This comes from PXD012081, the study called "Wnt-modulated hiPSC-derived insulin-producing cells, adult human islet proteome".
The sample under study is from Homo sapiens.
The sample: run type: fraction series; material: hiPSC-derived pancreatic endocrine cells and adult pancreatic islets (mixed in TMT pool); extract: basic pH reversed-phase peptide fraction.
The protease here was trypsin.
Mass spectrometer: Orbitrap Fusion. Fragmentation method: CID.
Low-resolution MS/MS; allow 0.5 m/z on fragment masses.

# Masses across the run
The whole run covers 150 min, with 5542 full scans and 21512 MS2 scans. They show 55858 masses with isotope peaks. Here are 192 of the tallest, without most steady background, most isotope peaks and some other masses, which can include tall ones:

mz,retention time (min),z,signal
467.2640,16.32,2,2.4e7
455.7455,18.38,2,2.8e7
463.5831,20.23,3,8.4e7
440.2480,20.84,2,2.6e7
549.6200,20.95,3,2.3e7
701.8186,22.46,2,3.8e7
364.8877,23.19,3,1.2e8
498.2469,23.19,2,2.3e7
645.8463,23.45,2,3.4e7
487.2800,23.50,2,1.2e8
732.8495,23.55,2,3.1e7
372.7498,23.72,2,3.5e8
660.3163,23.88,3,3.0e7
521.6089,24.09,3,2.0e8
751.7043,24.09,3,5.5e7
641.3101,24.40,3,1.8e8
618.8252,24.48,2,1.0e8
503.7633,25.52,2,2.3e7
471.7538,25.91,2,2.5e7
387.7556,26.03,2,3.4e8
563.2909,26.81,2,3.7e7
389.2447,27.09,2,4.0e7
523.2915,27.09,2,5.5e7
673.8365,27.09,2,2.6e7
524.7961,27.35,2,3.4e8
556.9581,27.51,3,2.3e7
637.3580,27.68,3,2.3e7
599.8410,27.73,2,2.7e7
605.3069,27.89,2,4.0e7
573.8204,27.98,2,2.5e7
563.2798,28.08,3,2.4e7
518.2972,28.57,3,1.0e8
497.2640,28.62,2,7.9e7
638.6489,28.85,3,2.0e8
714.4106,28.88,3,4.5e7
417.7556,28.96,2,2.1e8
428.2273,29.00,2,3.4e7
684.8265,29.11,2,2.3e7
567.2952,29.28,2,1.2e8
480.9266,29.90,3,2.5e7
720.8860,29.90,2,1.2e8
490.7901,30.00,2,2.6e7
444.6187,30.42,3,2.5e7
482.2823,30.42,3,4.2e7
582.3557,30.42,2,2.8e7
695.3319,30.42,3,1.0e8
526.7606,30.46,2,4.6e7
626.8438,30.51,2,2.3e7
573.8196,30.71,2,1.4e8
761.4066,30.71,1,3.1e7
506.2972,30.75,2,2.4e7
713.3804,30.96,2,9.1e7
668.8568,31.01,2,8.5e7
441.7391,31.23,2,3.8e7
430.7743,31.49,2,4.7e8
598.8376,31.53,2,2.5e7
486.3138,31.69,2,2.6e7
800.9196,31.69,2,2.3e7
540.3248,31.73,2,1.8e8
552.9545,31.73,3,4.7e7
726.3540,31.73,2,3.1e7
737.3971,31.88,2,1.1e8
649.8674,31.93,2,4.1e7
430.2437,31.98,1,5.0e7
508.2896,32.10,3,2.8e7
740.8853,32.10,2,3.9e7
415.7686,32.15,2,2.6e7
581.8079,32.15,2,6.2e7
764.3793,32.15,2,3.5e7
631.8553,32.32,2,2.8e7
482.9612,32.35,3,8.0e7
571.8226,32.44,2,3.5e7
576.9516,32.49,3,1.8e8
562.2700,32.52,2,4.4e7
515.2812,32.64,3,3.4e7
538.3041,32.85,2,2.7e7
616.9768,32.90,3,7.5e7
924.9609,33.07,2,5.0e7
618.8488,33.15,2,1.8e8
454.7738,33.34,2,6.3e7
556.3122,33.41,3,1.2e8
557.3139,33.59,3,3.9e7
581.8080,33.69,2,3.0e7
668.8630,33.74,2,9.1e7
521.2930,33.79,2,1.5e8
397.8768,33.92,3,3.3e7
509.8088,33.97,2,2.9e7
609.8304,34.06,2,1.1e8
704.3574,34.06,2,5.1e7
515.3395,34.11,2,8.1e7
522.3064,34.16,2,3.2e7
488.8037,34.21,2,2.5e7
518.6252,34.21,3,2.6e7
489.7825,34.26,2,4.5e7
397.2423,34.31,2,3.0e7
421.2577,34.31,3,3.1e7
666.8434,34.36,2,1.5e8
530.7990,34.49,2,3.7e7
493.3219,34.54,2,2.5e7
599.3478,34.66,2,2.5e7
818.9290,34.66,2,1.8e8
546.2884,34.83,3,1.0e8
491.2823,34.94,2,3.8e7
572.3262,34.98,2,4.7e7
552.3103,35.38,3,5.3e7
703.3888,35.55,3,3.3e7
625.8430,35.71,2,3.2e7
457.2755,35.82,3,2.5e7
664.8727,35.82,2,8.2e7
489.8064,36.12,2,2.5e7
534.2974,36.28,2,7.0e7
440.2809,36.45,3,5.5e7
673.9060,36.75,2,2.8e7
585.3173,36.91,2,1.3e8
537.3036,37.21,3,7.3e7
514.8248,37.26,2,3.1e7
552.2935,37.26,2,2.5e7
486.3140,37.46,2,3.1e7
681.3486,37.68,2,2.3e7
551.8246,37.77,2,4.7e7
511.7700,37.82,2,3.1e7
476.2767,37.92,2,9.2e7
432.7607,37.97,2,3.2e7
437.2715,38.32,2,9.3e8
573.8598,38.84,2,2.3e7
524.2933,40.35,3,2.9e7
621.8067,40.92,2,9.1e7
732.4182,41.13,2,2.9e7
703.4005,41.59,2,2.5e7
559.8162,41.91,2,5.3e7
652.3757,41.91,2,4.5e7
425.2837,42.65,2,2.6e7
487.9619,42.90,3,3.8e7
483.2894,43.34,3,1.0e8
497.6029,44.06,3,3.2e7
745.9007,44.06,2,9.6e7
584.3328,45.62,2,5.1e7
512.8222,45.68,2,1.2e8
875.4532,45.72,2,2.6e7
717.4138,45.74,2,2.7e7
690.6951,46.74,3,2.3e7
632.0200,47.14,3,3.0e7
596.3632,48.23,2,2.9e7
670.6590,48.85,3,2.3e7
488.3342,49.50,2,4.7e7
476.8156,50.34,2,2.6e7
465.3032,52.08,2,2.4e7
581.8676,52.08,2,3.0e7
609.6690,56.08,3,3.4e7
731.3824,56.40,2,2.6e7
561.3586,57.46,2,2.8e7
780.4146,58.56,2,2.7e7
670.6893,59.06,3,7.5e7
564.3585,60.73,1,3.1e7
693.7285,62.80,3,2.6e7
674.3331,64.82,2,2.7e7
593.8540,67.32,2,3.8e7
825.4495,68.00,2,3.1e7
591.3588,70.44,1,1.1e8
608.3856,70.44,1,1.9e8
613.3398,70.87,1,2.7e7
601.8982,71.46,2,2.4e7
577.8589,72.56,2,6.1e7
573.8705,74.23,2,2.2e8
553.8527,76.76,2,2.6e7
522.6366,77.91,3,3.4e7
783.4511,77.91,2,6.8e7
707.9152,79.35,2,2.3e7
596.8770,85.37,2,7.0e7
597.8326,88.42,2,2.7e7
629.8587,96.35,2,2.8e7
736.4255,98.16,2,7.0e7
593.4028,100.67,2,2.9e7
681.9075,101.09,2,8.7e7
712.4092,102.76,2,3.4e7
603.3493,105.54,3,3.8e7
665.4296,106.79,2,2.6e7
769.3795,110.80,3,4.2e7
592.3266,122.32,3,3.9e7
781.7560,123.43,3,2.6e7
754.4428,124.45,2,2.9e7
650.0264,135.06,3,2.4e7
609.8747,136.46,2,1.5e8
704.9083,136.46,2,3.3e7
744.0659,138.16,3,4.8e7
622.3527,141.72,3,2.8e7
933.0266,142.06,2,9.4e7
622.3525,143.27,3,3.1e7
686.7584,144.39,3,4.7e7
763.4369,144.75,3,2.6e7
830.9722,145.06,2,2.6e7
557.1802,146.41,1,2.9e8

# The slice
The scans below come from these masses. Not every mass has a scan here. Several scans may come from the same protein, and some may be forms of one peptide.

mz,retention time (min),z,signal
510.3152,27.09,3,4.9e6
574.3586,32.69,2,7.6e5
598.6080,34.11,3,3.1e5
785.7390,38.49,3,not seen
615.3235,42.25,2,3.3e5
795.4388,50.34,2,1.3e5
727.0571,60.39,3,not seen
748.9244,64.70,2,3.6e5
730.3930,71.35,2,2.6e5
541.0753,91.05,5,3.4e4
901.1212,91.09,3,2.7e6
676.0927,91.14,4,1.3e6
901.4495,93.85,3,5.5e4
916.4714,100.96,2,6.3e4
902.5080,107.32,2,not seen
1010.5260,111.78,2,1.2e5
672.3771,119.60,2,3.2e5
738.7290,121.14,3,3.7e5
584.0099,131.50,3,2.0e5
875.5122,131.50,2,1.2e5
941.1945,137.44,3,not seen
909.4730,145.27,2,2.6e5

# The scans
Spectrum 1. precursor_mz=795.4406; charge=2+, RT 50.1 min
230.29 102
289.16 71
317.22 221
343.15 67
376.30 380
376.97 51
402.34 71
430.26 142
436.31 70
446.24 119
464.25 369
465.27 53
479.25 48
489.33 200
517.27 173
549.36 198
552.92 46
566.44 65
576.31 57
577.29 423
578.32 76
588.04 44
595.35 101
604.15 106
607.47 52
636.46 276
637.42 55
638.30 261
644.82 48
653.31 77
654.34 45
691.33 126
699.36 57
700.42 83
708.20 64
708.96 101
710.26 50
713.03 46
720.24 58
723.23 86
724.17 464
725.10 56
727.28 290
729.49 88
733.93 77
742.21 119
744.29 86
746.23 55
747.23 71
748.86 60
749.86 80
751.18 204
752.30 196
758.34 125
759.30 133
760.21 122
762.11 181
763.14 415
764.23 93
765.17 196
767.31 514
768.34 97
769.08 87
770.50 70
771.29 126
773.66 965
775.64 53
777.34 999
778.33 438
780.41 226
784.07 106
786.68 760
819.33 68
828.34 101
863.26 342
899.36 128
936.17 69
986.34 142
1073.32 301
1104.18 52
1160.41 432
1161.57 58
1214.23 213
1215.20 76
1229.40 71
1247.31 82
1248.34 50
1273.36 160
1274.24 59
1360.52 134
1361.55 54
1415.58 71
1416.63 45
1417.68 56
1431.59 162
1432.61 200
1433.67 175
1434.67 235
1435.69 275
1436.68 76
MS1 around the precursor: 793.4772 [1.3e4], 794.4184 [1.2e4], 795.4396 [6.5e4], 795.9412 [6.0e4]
Possible identities:
1) [+229.1629]-SLSSSATPLSSPAR - near certain
Protein: Proline-rich protein 36 (PRR36, Q9H6K5)
Peak labels:
  289.16 a1
  317.22 b1
  343.15 y3
  430.26 b2 or y4
  489.33 a3
  517.27 b3 or y5
  576.31 a4
  604.15 b4
  691.33 b5
  710.26 y7-NH3
  727.28 y7
  744.29 b6-H2O
  762.11 b6
  786.68 p-H2O 2+
  828.34 y8
  863.26 b7
  899.36 y9
  986.34 y10
  1073.32 y11
  1160.41 y12
  1161.57 y12 iso1
  1229.40 b11-H2O
  1247.31 b11
  1248.34 b11 iso1
  1273.36 y13
  1274.24 y13 iso1
  1415.58 b13
  1416.63 b13 iso1

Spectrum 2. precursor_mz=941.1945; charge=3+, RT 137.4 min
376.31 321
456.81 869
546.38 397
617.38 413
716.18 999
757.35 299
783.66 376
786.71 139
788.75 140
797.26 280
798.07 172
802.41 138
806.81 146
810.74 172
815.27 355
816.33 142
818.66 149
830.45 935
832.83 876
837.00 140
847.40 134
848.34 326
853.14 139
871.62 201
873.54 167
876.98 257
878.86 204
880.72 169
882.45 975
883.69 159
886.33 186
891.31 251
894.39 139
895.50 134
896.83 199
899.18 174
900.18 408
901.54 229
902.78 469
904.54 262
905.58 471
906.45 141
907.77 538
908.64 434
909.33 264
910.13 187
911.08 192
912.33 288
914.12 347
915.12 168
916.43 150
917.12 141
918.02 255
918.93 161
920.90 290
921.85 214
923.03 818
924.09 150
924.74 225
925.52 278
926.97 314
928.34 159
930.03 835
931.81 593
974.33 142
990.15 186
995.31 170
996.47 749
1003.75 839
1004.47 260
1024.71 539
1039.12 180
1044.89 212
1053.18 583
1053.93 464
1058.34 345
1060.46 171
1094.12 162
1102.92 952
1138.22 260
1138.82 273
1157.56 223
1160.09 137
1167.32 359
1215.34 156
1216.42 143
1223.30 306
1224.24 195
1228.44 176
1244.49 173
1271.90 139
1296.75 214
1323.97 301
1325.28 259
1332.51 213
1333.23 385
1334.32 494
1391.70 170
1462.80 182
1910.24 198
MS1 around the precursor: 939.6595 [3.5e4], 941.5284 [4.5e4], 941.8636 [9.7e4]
Possible identities:
1) [+229.1629]-SQGNVDNK[+229.1629]EYAVNEVVAGIK[+229.1629] - near certain
Protein: Mortality factor 4-like protein 2 (MORF4L2, Q15014)
Peak labels:
  376.31 y1
  546.38 y3
  617.38 y4
  716.18 b9 2+ or y5
  797.26 b10 2+
  802.41 a6
  815.27 y6
  816.33 y6 iso1
  830.45 b6
  832.83 b11 2+
  873.54 b12-H2O 2+
  882.45 b12 2+
  916.43 a7
  996.47 y14 2+
  1003.75 b14 2+
  1053.93 b15 2+ or y15 2+
  1058.34 y8
  1094.12 b16-H2O 2+
  1102.92 b16 2+
  1138.82 b17 2+
  1157.56 y9
  1167.32 b18 2+
  1391.70 y11

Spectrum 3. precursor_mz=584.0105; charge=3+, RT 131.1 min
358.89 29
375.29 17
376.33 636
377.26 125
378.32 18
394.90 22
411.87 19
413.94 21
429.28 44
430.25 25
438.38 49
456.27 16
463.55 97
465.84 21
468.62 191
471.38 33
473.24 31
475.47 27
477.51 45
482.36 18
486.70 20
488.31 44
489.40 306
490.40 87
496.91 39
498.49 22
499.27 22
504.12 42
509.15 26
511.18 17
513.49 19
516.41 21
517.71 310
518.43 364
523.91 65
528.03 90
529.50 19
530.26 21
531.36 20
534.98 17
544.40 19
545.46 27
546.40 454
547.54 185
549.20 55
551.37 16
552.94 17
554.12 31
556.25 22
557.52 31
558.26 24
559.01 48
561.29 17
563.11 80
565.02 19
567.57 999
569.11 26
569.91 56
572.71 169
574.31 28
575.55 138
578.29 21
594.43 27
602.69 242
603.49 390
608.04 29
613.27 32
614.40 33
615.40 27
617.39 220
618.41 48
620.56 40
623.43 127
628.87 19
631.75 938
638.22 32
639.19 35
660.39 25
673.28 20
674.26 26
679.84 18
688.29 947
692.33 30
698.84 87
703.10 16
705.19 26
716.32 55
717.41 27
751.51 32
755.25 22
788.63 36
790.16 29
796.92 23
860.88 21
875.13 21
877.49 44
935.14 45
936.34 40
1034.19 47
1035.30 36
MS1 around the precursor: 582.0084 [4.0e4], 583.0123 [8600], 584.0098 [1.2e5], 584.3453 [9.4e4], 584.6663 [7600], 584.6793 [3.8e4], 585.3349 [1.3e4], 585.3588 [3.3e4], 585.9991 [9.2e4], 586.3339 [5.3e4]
Relative to scan 2, this peptide measures about 1071.55 Da lighter. Recurring here: that scan's y1, y3 and y4. Moved by the same mass, divided by the ion's charge: scan 2's b16 2+ to 567.57 (b8 2+ here), b17 2+ to 602.69 (b9 2+ here), b18 2+ to 631.75 (b10 2+ here).
Possible identities:
1) [+229.1629]-EYAVNEVVAGIK[+229.1629] - near certain
Protein: Mortality factor 4-like protein 2 (MORF4L2, Q15014) (or a close relative)
Peak labels:
  376.33 y1
  377.26 y1 iso1
  468.62 b6 2+
  471.38 y2-H2O
  489.40 y2
  490.40 y2 iso1
  517.71 b7 2+
  546.40 y3
  547.54 y3 iso1
  567.57 b8 2+
  602.69 b9 2+
  617.39 y4
  618.41 y4 iso1
  631.75 b10 2+
  688.29 b11 2+
  692.33 b4

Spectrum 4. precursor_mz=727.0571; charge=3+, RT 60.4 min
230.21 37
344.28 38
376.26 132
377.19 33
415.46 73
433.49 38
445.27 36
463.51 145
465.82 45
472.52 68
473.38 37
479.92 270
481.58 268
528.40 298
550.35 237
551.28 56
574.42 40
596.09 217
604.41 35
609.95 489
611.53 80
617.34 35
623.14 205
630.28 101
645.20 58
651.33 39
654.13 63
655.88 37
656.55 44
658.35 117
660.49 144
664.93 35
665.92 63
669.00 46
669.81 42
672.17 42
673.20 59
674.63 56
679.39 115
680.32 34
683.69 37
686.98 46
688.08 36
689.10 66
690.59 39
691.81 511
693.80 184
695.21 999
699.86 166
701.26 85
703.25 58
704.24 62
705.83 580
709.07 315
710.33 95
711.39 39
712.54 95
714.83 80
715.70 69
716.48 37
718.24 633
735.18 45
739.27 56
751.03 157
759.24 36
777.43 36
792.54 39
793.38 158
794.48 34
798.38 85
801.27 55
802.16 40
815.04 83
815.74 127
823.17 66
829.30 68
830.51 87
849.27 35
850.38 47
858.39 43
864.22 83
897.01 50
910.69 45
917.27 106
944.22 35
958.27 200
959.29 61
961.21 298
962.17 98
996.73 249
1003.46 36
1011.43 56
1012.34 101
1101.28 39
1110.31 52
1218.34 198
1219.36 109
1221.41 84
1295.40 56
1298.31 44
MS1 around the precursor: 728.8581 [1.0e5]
Possible identities:
1) [+229.1629]-RMQALEPYPANESSK[+229.1629] - near certain
Protein: mRNA cap guanine-N(7) methyltransferase (RNMT, O43148)
Peak labels:
  376.26 y1
  377.19 y1 iso1
  445.27 y2-H2O
  463.51 y2
  479.92 b6 2+
  481.58 y7 2+
  528.40 b7 2+
  550.35 y3
  551.28 y3 iso1
  609.95 b8 2+
  611.53 y9 2+
  617.34 a3
  645.20 b3
  658.35 b9 2+
  679.39 y4
  680.32 y4 iso1
  693.80 b10 2+
  751.03 b11 2+
  793.38 y5
  794.48 y5 iso1
  815.74 b12 2+
  864.22 y6
  1221.41 y9

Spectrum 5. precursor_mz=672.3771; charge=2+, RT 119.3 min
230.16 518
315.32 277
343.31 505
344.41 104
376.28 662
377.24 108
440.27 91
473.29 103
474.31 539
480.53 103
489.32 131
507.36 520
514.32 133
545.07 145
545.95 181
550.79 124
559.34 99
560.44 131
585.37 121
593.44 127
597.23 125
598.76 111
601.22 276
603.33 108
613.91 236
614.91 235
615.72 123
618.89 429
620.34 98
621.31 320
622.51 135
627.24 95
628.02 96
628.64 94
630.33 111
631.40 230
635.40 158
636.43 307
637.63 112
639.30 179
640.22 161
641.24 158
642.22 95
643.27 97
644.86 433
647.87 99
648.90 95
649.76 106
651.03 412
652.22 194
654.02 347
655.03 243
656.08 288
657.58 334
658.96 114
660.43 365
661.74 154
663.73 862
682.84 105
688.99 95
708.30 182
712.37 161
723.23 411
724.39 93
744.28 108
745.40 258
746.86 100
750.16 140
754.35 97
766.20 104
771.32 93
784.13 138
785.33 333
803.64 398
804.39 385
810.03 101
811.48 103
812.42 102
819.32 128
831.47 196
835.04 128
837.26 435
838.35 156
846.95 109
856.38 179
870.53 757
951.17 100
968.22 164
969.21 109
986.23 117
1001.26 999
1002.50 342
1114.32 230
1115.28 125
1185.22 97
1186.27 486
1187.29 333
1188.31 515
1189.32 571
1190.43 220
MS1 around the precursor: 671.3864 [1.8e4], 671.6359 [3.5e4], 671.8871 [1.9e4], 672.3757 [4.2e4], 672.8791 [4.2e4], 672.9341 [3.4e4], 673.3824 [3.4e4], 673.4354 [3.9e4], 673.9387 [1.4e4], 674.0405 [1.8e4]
Possible identities:
1) [+229.1629]-IMFSEMK[+229.1629] - near certain
Protein: DNA ligase 3 (LIG3, P49916)
Peak labels:
  315.32 a1
  343.31 b1
  376.28 y1
  377.24 y1 iso1
  474.31 b2
  489.32 y2-H2O
  507.36 y2
  593.44 a3
  603.33 b3-H2O
  621.31 b3
  622.51 b3 iso1
  636.43 y3
  637.63 y3 iso1
  663.73 p-H2O 2+
  708.30 b4
  723.23 y4
  724.39 y4 iso1
  837.26 b5
  838.35 b5 iso1
  870.53 y5
  1001.26 y6

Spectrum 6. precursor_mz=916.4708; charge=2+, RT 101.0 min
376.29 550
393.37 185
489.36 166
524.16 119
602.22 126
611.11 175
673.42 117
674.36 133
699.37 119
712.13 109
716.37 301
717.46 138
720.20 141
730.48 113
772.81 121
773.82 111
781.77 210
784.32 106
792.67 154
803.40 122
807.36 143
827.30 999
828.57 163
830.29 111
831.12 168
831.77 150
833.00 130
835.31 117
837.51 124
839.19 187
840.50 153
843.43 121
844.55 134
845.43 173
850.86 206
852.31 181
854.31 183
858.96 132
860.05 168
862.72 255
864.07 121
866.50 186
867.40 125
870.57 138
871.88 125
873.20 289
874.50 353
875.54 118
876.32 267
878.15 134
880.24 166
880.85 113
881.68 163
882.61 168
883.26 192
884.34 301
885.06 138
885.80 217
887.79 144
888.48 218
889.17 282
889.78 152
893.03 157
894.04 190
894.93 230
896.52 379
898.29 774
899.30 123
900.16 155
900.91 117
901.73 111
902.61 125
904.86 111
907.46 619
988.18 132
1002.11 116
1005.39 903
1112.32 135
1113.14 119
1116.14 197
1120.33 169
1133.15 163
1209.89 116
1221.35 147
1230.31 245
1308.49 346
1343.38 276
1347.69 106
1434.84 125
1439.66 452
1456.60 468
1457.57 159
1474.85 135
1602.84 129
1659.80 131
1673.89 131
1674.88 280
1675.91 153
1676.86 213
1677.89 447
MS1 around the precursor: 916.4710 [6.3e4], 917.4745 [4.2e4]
Possible identities:
1) [+229.1629]-YMSTDC[+57.0215]ENLLK[+229.1629] - near certain
Protein: MAP/microtubule affinity-regulating kinase 3 (MARK3, P27448) (or a close relative)
Peak labels:
  376.29 y1
  489.36 y2
  524.16 b2
  602.22 y3
  611.11 b3
  699.37 y4-NH3
  712.13 b4
  716.37 y4
  717.46 y4 iso1
  827.30 b5
  845.43 y5
  907.46 p-H2O 2+
  1005.39 y6
  1120.33 y7
  1221.35 y8
  1230.31 b8
  1308.49 y9
  1343.38 b9
  1439.66 y10
  1456.60 b10
  1457.57 b10 iso1

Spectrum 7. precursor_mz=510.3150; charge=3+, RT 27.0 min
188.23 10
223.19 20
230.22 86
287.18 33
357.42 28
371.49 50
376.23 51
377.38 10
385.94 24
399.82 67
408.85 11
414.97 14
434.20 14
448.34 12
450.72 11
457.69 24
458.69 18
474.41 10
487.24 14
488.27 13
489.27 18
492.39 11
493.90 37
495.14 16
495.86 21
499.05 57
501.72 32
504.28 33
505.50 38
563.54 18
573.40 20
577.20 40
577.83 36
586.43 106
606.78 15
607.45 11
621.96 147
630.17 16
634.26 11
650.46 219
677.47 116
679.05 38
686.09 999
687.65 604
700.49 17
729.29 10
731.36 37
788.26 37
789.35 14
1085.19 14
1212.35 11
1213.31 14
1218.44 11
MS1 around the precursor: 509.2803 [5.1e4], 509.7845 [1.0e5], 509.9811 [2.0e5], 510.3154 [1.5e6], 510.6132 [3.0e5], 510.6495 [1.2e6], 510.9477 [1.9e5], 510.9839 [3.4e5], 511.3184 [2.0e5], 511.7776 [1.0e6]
Possible identities:
1) [+229.1629]-GPK[+229.1629]GPEEK[+229.1629] - very likely
Protein: Heterogeneous nuclear ribonucleoprotein U (HNRNPU, Q00839)
Peak labels:
  287.18 b1
  371.49 b3 2+
  376.23 y1
  377.38 y1 iso1
  399.82 b4 2+
  577.20 b7 2+
  621.96 y7 2+
  731.36 y4
  788.26 y5
  789.35 y5 iso1

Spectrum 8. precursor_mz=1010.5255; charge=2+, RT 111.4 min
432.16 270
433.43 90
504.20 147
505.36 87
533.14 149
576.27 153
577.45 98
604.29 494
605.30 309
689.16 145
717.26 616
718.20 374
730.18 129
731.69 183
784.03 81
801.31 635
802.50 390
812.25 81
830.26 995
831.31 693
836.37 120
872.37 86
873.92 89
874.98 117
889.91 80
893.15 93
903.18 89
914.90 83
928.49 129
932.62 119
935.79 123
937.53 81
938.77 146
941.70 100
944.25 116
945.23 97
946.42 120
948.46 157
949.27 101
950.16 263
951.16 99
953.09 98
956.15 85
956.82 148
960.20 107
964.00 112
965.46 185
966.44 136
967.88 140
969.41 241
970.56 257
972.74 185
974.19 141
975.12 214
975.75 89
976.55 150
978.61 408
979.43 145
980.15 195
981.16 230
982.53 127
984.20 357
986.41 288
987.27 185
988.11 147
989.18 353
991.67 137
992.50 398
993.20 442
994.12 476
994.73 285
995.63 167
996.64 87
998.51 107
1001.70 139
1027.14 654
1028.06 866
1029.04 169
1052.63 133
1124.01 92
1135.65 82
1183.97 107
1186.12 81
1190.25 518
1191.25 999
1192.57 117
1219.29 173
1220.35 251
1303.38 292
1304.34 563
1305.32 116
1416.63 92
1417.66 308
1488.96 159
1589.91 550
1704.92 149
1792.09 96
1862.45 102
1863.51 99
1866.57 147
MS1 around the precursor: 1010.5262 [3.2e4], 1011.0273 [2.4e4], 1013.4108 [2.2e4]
Possible identities:
1) [+229.1629]-SDTAIIYPEAPEELSR - near certain
Protein: Zinc finger E-box-binding homeobox 2 (ZEB2, O60315)
Peak labels:
  432.16 b2
  504.20 y4
  533.14 b3
  604.29 b4
  689.16 a5
  717.26 b5
  718.20 b5 iso1
  730.18 y6
  801.31 y7
  802.50 y7 iso1
  812.25 b6-H2O
  830.26 b6
  965.46 a7
  993.20 b7
  1027.14 y9
  1190.25 y10
  1219.29 b9
  1303.38 y11
  1416.63 y12

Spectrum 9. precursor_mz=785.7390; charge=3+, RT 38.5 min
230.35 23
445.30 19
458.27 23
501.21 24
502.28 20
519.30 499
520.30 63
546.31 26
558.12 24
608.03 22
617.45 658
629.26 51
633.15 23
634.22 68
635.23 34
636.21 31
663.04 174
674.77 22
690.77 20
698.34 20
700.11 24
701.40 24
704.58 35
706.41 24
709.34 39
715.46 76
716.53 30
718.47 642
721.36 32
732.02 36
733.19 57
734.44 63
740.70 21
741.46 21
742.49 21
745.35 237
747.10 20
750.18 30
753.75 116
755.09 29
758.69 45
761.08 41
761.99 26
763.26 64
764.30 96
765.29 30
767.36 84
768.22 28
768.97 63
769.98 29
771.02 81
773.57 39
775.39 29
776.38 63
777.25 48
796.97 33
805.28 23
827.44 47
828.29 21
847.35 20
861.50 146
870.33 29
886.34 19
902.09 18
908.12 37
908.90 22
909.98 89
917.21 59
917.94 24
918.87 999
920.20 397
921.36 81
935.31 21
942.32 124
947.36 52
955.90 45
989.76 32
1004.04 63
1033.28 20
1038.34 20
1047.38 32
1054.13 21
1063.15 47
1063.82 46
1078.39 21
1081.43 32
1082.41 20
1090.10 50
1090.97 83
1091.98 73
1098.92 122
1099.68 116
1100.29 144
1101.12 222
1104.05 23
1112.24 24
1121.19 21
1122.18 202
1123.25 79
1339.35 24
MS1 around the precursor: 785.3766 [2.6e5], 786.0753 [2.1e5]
Possible identities:
1) [+229.1629]-SQTSTADSDLK[+229.1629]EDGISSR - near certain
Protein: MAP/microtubule affinity-regulating kinase 3 (MARK3, P27448)
Peak labels:
  519.30 y5
  520.30 y5 iso1
  546.31 b3
  617.45 y9 2+
  633.15 b4
  634.22 y6
  635.23 y6 iso1
  718.47 y11 2+
  745.35 y7-H2O
  763.26 y7
  767.36 y12-NH3 2+ or y12-H2O 2+
  805.28 b6
  861.50 b12 2+
  909.98 b13-H2O 2+
  918.87 b13 2+
  920.20 b7
  921.36 b7 iso1
  955.90 y16 2+
  1090.97 b17 2+
  1122.18 b9
  1123.25 b9 iso1

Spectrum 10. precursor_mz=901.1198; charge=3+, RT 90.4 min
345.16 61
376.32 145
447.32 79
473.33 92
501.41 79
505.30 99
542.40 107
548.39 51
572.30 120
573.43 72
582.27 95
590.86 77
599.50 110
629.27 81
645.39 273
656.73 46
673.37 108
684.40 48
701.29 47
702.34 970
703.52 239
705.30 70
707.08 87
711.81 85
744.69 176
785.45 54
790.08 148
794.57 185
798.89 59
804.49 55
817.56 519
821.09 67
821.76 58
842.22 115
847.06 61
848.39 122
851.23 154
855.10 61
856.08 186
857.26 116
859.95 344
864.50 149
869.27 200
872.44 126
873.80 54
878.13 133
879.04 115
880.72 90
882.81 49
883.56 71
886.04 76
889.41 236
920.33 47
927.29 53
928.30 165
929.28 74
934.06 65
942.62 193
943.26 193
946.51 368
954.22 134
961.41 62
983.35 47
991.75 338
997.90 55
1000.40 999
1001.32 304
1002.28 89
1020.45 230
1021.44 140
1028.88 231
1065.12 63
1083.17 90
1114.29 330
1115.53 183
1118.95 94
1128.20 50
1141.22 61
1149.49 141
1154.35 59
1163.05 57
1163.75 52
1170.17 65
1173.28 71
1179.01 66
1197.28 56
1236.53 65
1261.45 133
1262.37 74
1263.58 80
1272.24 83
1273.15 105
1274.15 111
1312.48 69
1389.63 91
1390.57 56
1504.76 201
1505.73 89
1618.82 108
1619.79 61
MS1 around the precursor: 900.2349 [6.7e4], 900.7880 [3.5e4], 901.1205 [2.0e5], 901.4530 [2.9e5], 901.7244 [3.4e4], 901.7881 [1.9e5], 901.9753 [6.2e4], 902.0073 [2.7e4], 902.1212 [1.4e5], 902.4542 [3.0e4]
Possible identities:
1) [+229.1629]-DQVTAQEIFQDNHEDGPTAK[+229.1629] - near certain
Protein: X-ray repair cross-complementing protein 5 (XRCC5, P13010)
Peak labels:
  345.16 b1
  376.32 y1
  447.32 y2
  473.33 b2
  542.40 y8 2+
  548.39 y3
  572.30 b3
  599.50 y9 2+
  645.39 y4
  656.73 y10 2+
  673.37 b4
  684.40 y5-H2O
  702.34 y5
  703.52 y5 iso1
  794.57 y12 2+
  817.56 y6
  851.23 y13 2+
  872.44 b6
  943.26 b14 2+
  946.51 y7
  991.75 b15-H2O 2+
  1000.40 b15 2+
  1028.88 b16 2+
  1128.20 b18 2+
  1163.75 b19 2+
  1179.01 y19 2+
  1312.48 y10
  1389.63 b10
  1390.57 b10 iso1
  1504.76 b11
  1505.73 b11 iso1
  1618.82 b12
  1619.79 b12 iso1

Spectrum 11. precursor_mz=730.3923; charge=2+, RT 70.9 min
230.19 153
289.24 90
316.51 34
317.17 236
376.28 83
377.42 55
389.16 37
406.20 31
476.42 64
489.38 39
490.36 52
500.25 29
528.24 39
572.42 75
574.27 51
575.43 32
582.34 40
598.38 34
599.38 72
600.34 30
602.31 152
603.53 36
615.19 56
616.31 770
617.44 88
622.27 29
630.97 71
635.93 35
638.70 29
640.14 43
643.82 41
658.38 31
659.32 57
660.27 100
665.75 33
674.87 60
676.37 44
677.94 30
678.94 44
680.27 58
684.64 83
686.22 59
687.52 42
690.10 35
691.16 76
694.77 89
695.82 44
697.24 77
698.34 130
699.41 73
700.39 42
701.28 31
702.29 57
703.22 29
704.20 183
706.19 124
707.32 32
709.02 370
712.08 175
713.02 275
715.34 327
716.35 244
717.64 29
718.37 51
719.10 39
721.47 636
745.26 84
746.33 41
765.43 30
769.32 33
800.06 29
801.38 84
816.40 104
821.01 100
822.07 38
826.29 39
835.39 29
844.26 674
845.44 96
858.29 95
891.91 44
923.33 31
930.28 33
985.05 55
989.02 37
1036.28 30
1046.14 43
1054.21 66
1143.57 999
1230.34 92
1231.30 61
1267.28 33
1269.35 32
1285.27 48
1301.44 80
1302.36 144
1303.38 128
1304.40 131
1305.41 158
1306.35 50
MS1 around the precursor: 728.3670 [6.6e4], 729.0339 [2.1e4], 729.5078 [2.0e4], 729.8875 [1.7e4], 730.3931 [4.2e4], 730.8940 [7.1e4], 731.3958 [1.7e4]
Possible identities:
1) [+229.1629]-SPGMLEPLGSSR - near certain
Protein: Serine/arginine repetitive matrix protein 2 (SRRM2, Q9UQ35)
Peak labels:
  289.24 a1
  317.17 b1
  389.16 y4-NH3
  406.20 y4
  574.27 a4
  598.38 y6-H2O
  599.38 y6-NH3
  600.34 y6-NH3 iso1
  602.31 b4
  616.31 y6
  617.44 y6 iso1
  698.34 b5-NH3
  699.41 b5-NH3 iso1
  715.34 b5
  721.47 p-H2O 2+
  745.26 y7
  746.33 y7 iso1
  816.40 a6
  844.26 b6
  845.44 b6 iso1
  858.29 y8
  1143.57 y11

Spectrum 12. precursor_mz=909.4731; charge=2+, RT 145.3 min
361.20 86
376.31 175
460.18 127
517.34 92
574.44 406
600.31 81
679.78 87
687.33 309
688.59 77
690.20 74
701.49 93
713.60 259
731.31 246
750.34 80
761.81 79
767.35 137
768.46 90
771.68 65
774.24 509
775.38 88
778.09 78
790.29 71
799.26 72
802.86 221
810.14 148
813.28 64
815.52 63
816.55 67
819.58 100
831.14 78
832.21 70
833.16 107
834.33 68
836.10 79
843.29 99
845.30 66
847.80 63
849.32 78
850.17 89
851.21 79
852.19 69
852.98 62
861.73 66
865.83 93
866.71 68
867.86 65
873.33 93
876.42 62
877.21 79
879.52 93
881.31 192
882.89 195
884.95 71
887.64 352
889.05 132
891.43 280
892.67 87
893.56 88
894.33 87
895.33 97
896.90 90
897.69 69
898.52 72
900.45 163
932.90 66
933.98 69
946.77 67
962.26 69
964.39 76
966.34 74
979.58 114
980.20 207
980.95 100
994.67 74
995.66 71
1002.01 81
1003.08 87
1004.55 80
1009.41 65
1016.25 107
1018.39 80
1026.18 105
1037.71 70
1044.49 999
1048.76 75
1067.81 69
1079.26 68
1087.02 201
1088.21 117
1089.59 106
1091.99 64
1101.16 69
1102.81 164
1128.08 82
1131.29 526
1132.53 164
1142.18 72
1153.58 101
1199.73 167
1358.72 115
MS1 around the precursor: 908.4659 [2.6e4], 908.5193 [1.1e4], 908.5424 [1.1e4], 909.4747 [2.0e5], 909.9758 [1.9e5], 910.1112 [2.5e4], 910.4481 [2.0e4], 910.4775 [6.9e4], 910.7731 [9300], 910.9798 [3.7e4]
Possible identities: no confident match

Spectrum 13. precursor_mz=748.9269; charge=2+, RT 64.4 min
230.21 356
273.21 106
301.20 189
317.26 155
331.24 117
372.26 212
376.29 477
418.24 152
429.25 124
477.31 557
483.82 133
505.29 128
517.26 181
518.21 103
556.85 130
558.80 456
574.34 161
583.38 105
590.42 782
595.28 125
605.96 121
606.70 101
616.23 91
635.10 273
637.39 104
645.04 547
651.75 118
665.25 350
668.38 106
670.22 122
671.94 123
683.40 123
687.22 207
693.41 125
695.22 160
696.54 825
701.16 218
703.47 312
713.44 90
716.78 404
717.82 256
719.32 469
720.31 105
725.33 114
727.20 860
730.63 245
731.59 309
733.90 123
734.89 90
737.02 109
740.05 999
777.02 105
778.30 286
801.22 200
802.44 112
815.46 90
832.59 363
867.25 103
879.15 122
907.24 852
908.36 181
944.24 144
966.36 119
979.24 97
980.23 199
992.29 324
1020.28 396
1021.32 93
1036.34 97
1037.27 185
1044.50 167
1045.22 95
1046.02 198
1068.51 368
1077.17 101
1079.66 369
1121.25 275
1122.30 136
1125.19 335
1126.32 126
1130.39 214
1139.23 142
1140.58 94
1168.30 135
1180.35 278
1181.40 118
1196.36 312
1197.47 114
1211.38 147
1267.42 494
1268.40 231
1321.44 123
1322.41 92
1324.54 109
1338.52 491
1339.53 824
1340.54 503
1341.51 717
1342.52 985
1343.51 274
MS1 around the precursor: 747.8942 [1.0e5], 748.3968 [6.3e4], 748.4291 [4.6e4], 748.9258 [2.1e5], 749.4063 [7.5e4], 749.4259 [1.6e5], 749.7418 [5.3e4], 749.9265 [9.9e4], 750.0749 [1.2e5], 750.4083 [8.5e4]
Possible identities:
1) [+229.1629]-STSC[+57.0215]LELTK[+229.1629] - near certain
Protein: Metal transporter CNNM4 (CNNM4, Q6P4Q7)
Peak labels:
  317.26 b1
  376.29 y1
  418.24 b2
  477.31 y2 or a3
  505.29 b3
  590.42 y3
  665.25 b4
  719.32 y4
  720.31 y4 iso1
  740.05 p-H2O 2+
  778.30 b5
  815.46 y5-NH3
  832.59 y5
  907.24 b6
  908.36 b6 iso1
  992.29 y6
  1079.66 y7

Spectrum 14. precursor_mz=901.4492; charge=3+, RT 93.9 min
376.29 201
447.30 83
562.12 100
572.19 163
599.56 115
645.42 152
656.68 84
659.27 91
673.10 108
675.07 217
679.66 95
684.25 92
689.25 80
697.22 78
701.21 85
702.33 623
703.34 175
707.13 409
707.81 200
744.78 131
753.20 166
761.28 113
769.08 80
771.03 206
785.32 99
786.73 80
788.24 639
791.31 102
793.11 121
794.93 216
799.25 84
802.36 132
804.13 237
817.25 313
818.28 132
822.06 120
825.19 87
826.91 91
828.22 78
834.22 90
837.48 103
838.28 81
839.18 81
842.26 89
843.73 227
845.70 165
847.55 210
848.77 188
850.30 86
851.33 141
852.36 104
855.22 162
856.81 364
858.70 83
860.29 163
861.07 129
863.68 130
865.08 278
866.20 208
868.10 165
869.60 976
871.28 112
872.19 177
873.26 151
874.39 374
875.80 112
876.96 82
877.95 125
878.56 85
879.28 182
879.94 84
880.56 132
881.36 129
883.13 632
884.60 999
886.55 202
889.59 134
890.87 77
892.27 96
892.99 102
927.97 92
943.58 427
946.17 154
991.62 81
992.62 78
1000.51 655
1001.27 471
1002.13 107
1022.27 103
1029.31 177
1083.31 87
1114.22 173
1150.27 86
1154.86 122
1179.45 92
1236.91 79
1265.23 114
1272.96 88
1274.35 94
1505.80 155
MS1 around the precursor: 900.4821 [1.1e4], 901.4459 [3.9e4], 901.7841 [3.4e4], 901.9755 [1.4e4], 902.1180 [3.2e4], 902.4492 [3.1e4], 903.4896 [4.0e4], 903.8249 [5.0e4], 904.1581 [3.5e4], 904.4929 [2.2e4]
Against scan 10, this peptide measures about 0.99 Da heavier. Shared peaks include scan 10's y1, y2, y4, y5, y6, y10 2+, y12 2+ and y13 2+.
Possible identities:
1) [+229.1629]-DQVTAQEIFQ[+0.9840]DNHEDGPTAK[+229.1629] - likely
2) [+229.1629]-DQVTAQEIFQDN[+0.9840]HEDGPTAK[+229.1629] - long shot
Localization is not certain.
Protein: X-ray repair cross-complementing protein 5 (XRCC5, P13010)
Peak labels for the first candidate:
  376.29 y1
  447.30 y2
  572.19 b3
  645.42 y4
  656.68 y10 2+
  673.10 b4
  684.25 y5-H2O
  702.33 y5
  703.34 y5 iso1
  753.20 b11 2+
  786.73 y19 3+
  794.93 y12 2+
  817.25 y6
  818.28 y6 iso1
  851.33 y13 2+
  943.58 b14 2+
  1000.51 b15 2+
  1029.31 b16 2+
  1083.31 y8
  1179.45 y19 2+ or y9-H2O

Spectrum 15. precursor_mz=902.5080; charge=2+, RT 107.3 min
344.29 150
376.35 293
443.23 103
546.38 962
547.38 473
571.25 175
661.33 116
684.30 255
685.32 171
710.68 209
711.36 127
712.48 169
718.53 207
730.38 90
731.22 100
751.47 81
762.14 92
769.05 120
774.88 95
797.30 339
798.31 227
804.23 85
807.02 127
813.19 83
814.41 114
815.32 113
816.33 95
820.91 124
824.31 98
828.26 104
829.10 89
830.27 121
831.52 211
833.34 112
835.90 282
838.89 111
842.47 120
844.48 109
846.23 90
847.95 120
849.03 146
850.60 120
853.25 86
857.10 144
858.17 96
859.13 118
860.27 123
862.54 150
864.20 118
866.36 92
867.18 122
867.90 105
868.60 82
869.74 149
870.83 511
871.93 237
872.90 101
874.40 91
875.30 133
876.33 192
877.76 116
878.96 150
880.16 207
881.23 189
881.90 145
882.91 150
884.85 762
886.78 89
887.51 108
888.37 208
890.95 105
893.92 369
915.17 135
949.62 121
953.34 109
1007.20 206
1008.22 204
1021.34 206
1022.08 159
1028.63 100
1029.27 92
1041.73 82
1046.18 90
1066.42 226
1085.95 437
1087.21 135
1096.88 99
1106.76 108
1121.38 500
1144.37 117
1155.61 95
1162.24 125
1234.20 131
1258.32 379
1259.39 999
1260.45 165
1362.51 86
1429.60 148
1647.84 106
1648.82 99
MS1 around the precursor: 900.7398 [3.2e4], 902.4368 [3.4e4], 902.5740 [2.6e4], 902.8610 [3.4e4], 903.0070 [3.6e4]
Possible identities:
1) [+229.1629]-NVQLIC[+57.0215]EGN[+0.9840]GLK[+229.1629] - near certain
Protein: Kinesin-associated protein 3 (KIFAP3, Q92845)
Peak labels:
  344.29 b1
  376.35 y1
  443.23 b2
  546.38 y3
  571.25 b3
  661.33 y4
  684.30 b4
  797.30 b5
  798.31 b5 iso1
  1007.20 y7
  1258.32 b9

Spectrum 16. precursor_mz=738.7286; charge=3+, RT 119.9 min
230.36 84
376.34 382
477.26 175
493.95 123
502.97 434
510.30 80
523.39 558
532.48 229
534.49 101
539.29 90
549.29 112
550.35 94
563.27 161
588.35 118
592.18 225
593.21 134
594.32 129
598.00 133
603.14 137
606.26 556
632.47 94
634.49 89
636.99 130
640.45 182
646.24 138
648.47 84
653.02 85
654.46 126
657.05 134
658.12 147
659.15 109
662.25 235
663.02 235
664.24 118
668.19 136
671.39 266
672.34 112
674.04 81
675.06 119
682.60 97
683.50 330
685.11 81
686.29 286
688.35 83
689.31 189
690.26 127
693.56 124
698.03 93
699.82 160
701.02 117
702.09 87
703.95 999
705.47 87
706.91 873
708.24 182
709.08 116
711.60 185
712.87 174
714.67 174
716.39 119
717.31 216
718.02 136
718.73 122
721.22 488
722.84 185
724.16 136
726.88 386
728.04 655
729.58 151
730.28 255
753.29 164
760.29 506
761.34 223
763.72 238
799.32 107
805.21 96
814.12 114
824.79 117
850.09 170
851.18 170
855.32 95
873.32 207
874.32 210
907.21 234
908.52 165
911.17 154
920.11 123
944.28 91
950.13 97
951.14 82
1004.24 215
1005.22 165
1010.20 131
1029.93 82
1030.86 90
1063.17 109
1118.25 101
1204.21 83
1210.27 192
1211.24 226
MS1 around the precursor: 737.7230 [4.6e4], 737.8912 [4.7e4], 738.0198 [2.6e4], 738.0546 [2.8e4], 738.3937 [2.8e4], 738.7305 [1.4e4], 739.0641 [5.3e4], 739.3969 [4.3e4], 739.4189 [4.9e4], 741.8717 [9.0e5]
Possible identities:
1) [+229.1629]-YAEAGEGPISHLATTALQR - near certain
Protein: Microsomal triglyceride transfer protein large subunit (MTTP, P55157)
Peak labels:
  549.29 y10 2+
  588.35 y5
  606.26 y11 2+
  654.46 y12 2+
  671.39 b11 2+
  689.31 y6
  721.22 b5
  728.04 b12 2+
  760.29 y7
  761.34 y7 iso1
  855.32 y8-H2O or b15-H2O 2+
  873.32 y8
  907.21 b7
  1004.24 b8
  1005.22 b8 iso1

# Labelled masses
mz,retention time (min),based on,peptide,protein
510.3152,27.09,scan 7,[+229.1629]-GPK[+229.1629]GPEEK[+229.1629],HNRNPU
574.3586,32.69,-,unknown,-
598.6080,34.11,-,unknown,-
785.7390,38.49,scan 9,[+229.1629]-SQTSTADSDLK[+229.1629]EDGISSR,MARK3
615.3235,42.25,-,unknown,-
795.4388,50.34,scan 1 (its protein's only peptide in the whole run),[+229.1629]-SLSSSATPLSSPAR,PRR36 (rests on one peptide)
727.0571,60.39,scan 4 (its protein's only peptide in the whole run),[+229.1629]-RMQALEPYPANESSK[+229.1629],RNMT (rests on one peptide)
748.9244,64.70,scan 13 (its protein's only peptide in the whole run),[+229.1629]-STSC[+57.0215]LELTK[+229.1629],CNNM4 (rests on one peptide)
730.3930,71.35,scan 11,[+229.1629]-SPGMLEPLGSSR,SRRM2
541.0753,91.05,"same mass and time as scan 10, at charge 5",[+229.1629]-DQVTAQEIFQDNHEDGPTAK[+229.1629],XRCC5
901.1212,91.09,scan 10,[+229.1629]-DQVTAQEIFQDNHEDGPTAK[+229.1629],XRCC5
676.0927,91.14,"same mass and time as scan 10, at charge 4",[+229.1629]-DQVTAQEIFQDNHEDGPTAK[+229.1629],XRCC5
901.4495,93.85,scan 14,[+229.1629]-DQVTAQEIFQ[+0.9840]DNHEDGPTAK[+229.1629] (site uncertain),XRCC5
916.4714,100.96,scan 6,[+229.1629]-YMSTDC[+57.0215]ENLLK[+229.1629],MARK3 (or a close relative)
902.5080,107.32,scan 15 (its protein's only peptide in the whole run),[+229.1629]-NVQLIC[+57.0215]EGN[+0.9840]GLK[+229.1629],KIFAP3 (rests on one peptide)
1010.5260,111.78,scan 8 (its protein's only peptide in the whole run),[+229.1629]-SDTAIIYPEAPEELSR,ZEB2 (rests on one peptide)
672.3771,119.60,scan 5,[+229.1629]-IMFSEMK[+229.1629],LIG3
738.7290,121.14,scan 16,[+229.1629]-YAEAGEGPISHLATTALQR,MTTP
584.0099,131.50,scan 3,[+229.1629]-EYAVNEVVAGIK[+229.1629],MORF4L2 (or a close relative)
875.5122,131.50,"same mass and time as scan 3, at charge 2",[+229.1629]-EYAVNEVVAGIK[+229.1629],MORF4L2 (or a close relative)
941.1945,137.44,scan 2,[+229.1629]-SQGNVDNK[+229.1629]EYAVNEVVAGIK[+229.1629],MORF4L2
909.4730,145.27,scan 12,unknown,-

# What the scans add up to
- Scans 2 and 3: 2 peptides of Mortality factor 4-like protein 2 (MORF4L2, Q15014). These scans cover residues 168-187 of its 288 residues. 1 of the peptides could also come from a close relative.
- Scans 6 and 9: 2 peptides of MAP/microtubule affinity-regulating kinase 3 (MARK3, P27448). These scans cover residues 275-285 and 436-453 of its 753 residues. 1 of the peptides could also come from a close relative.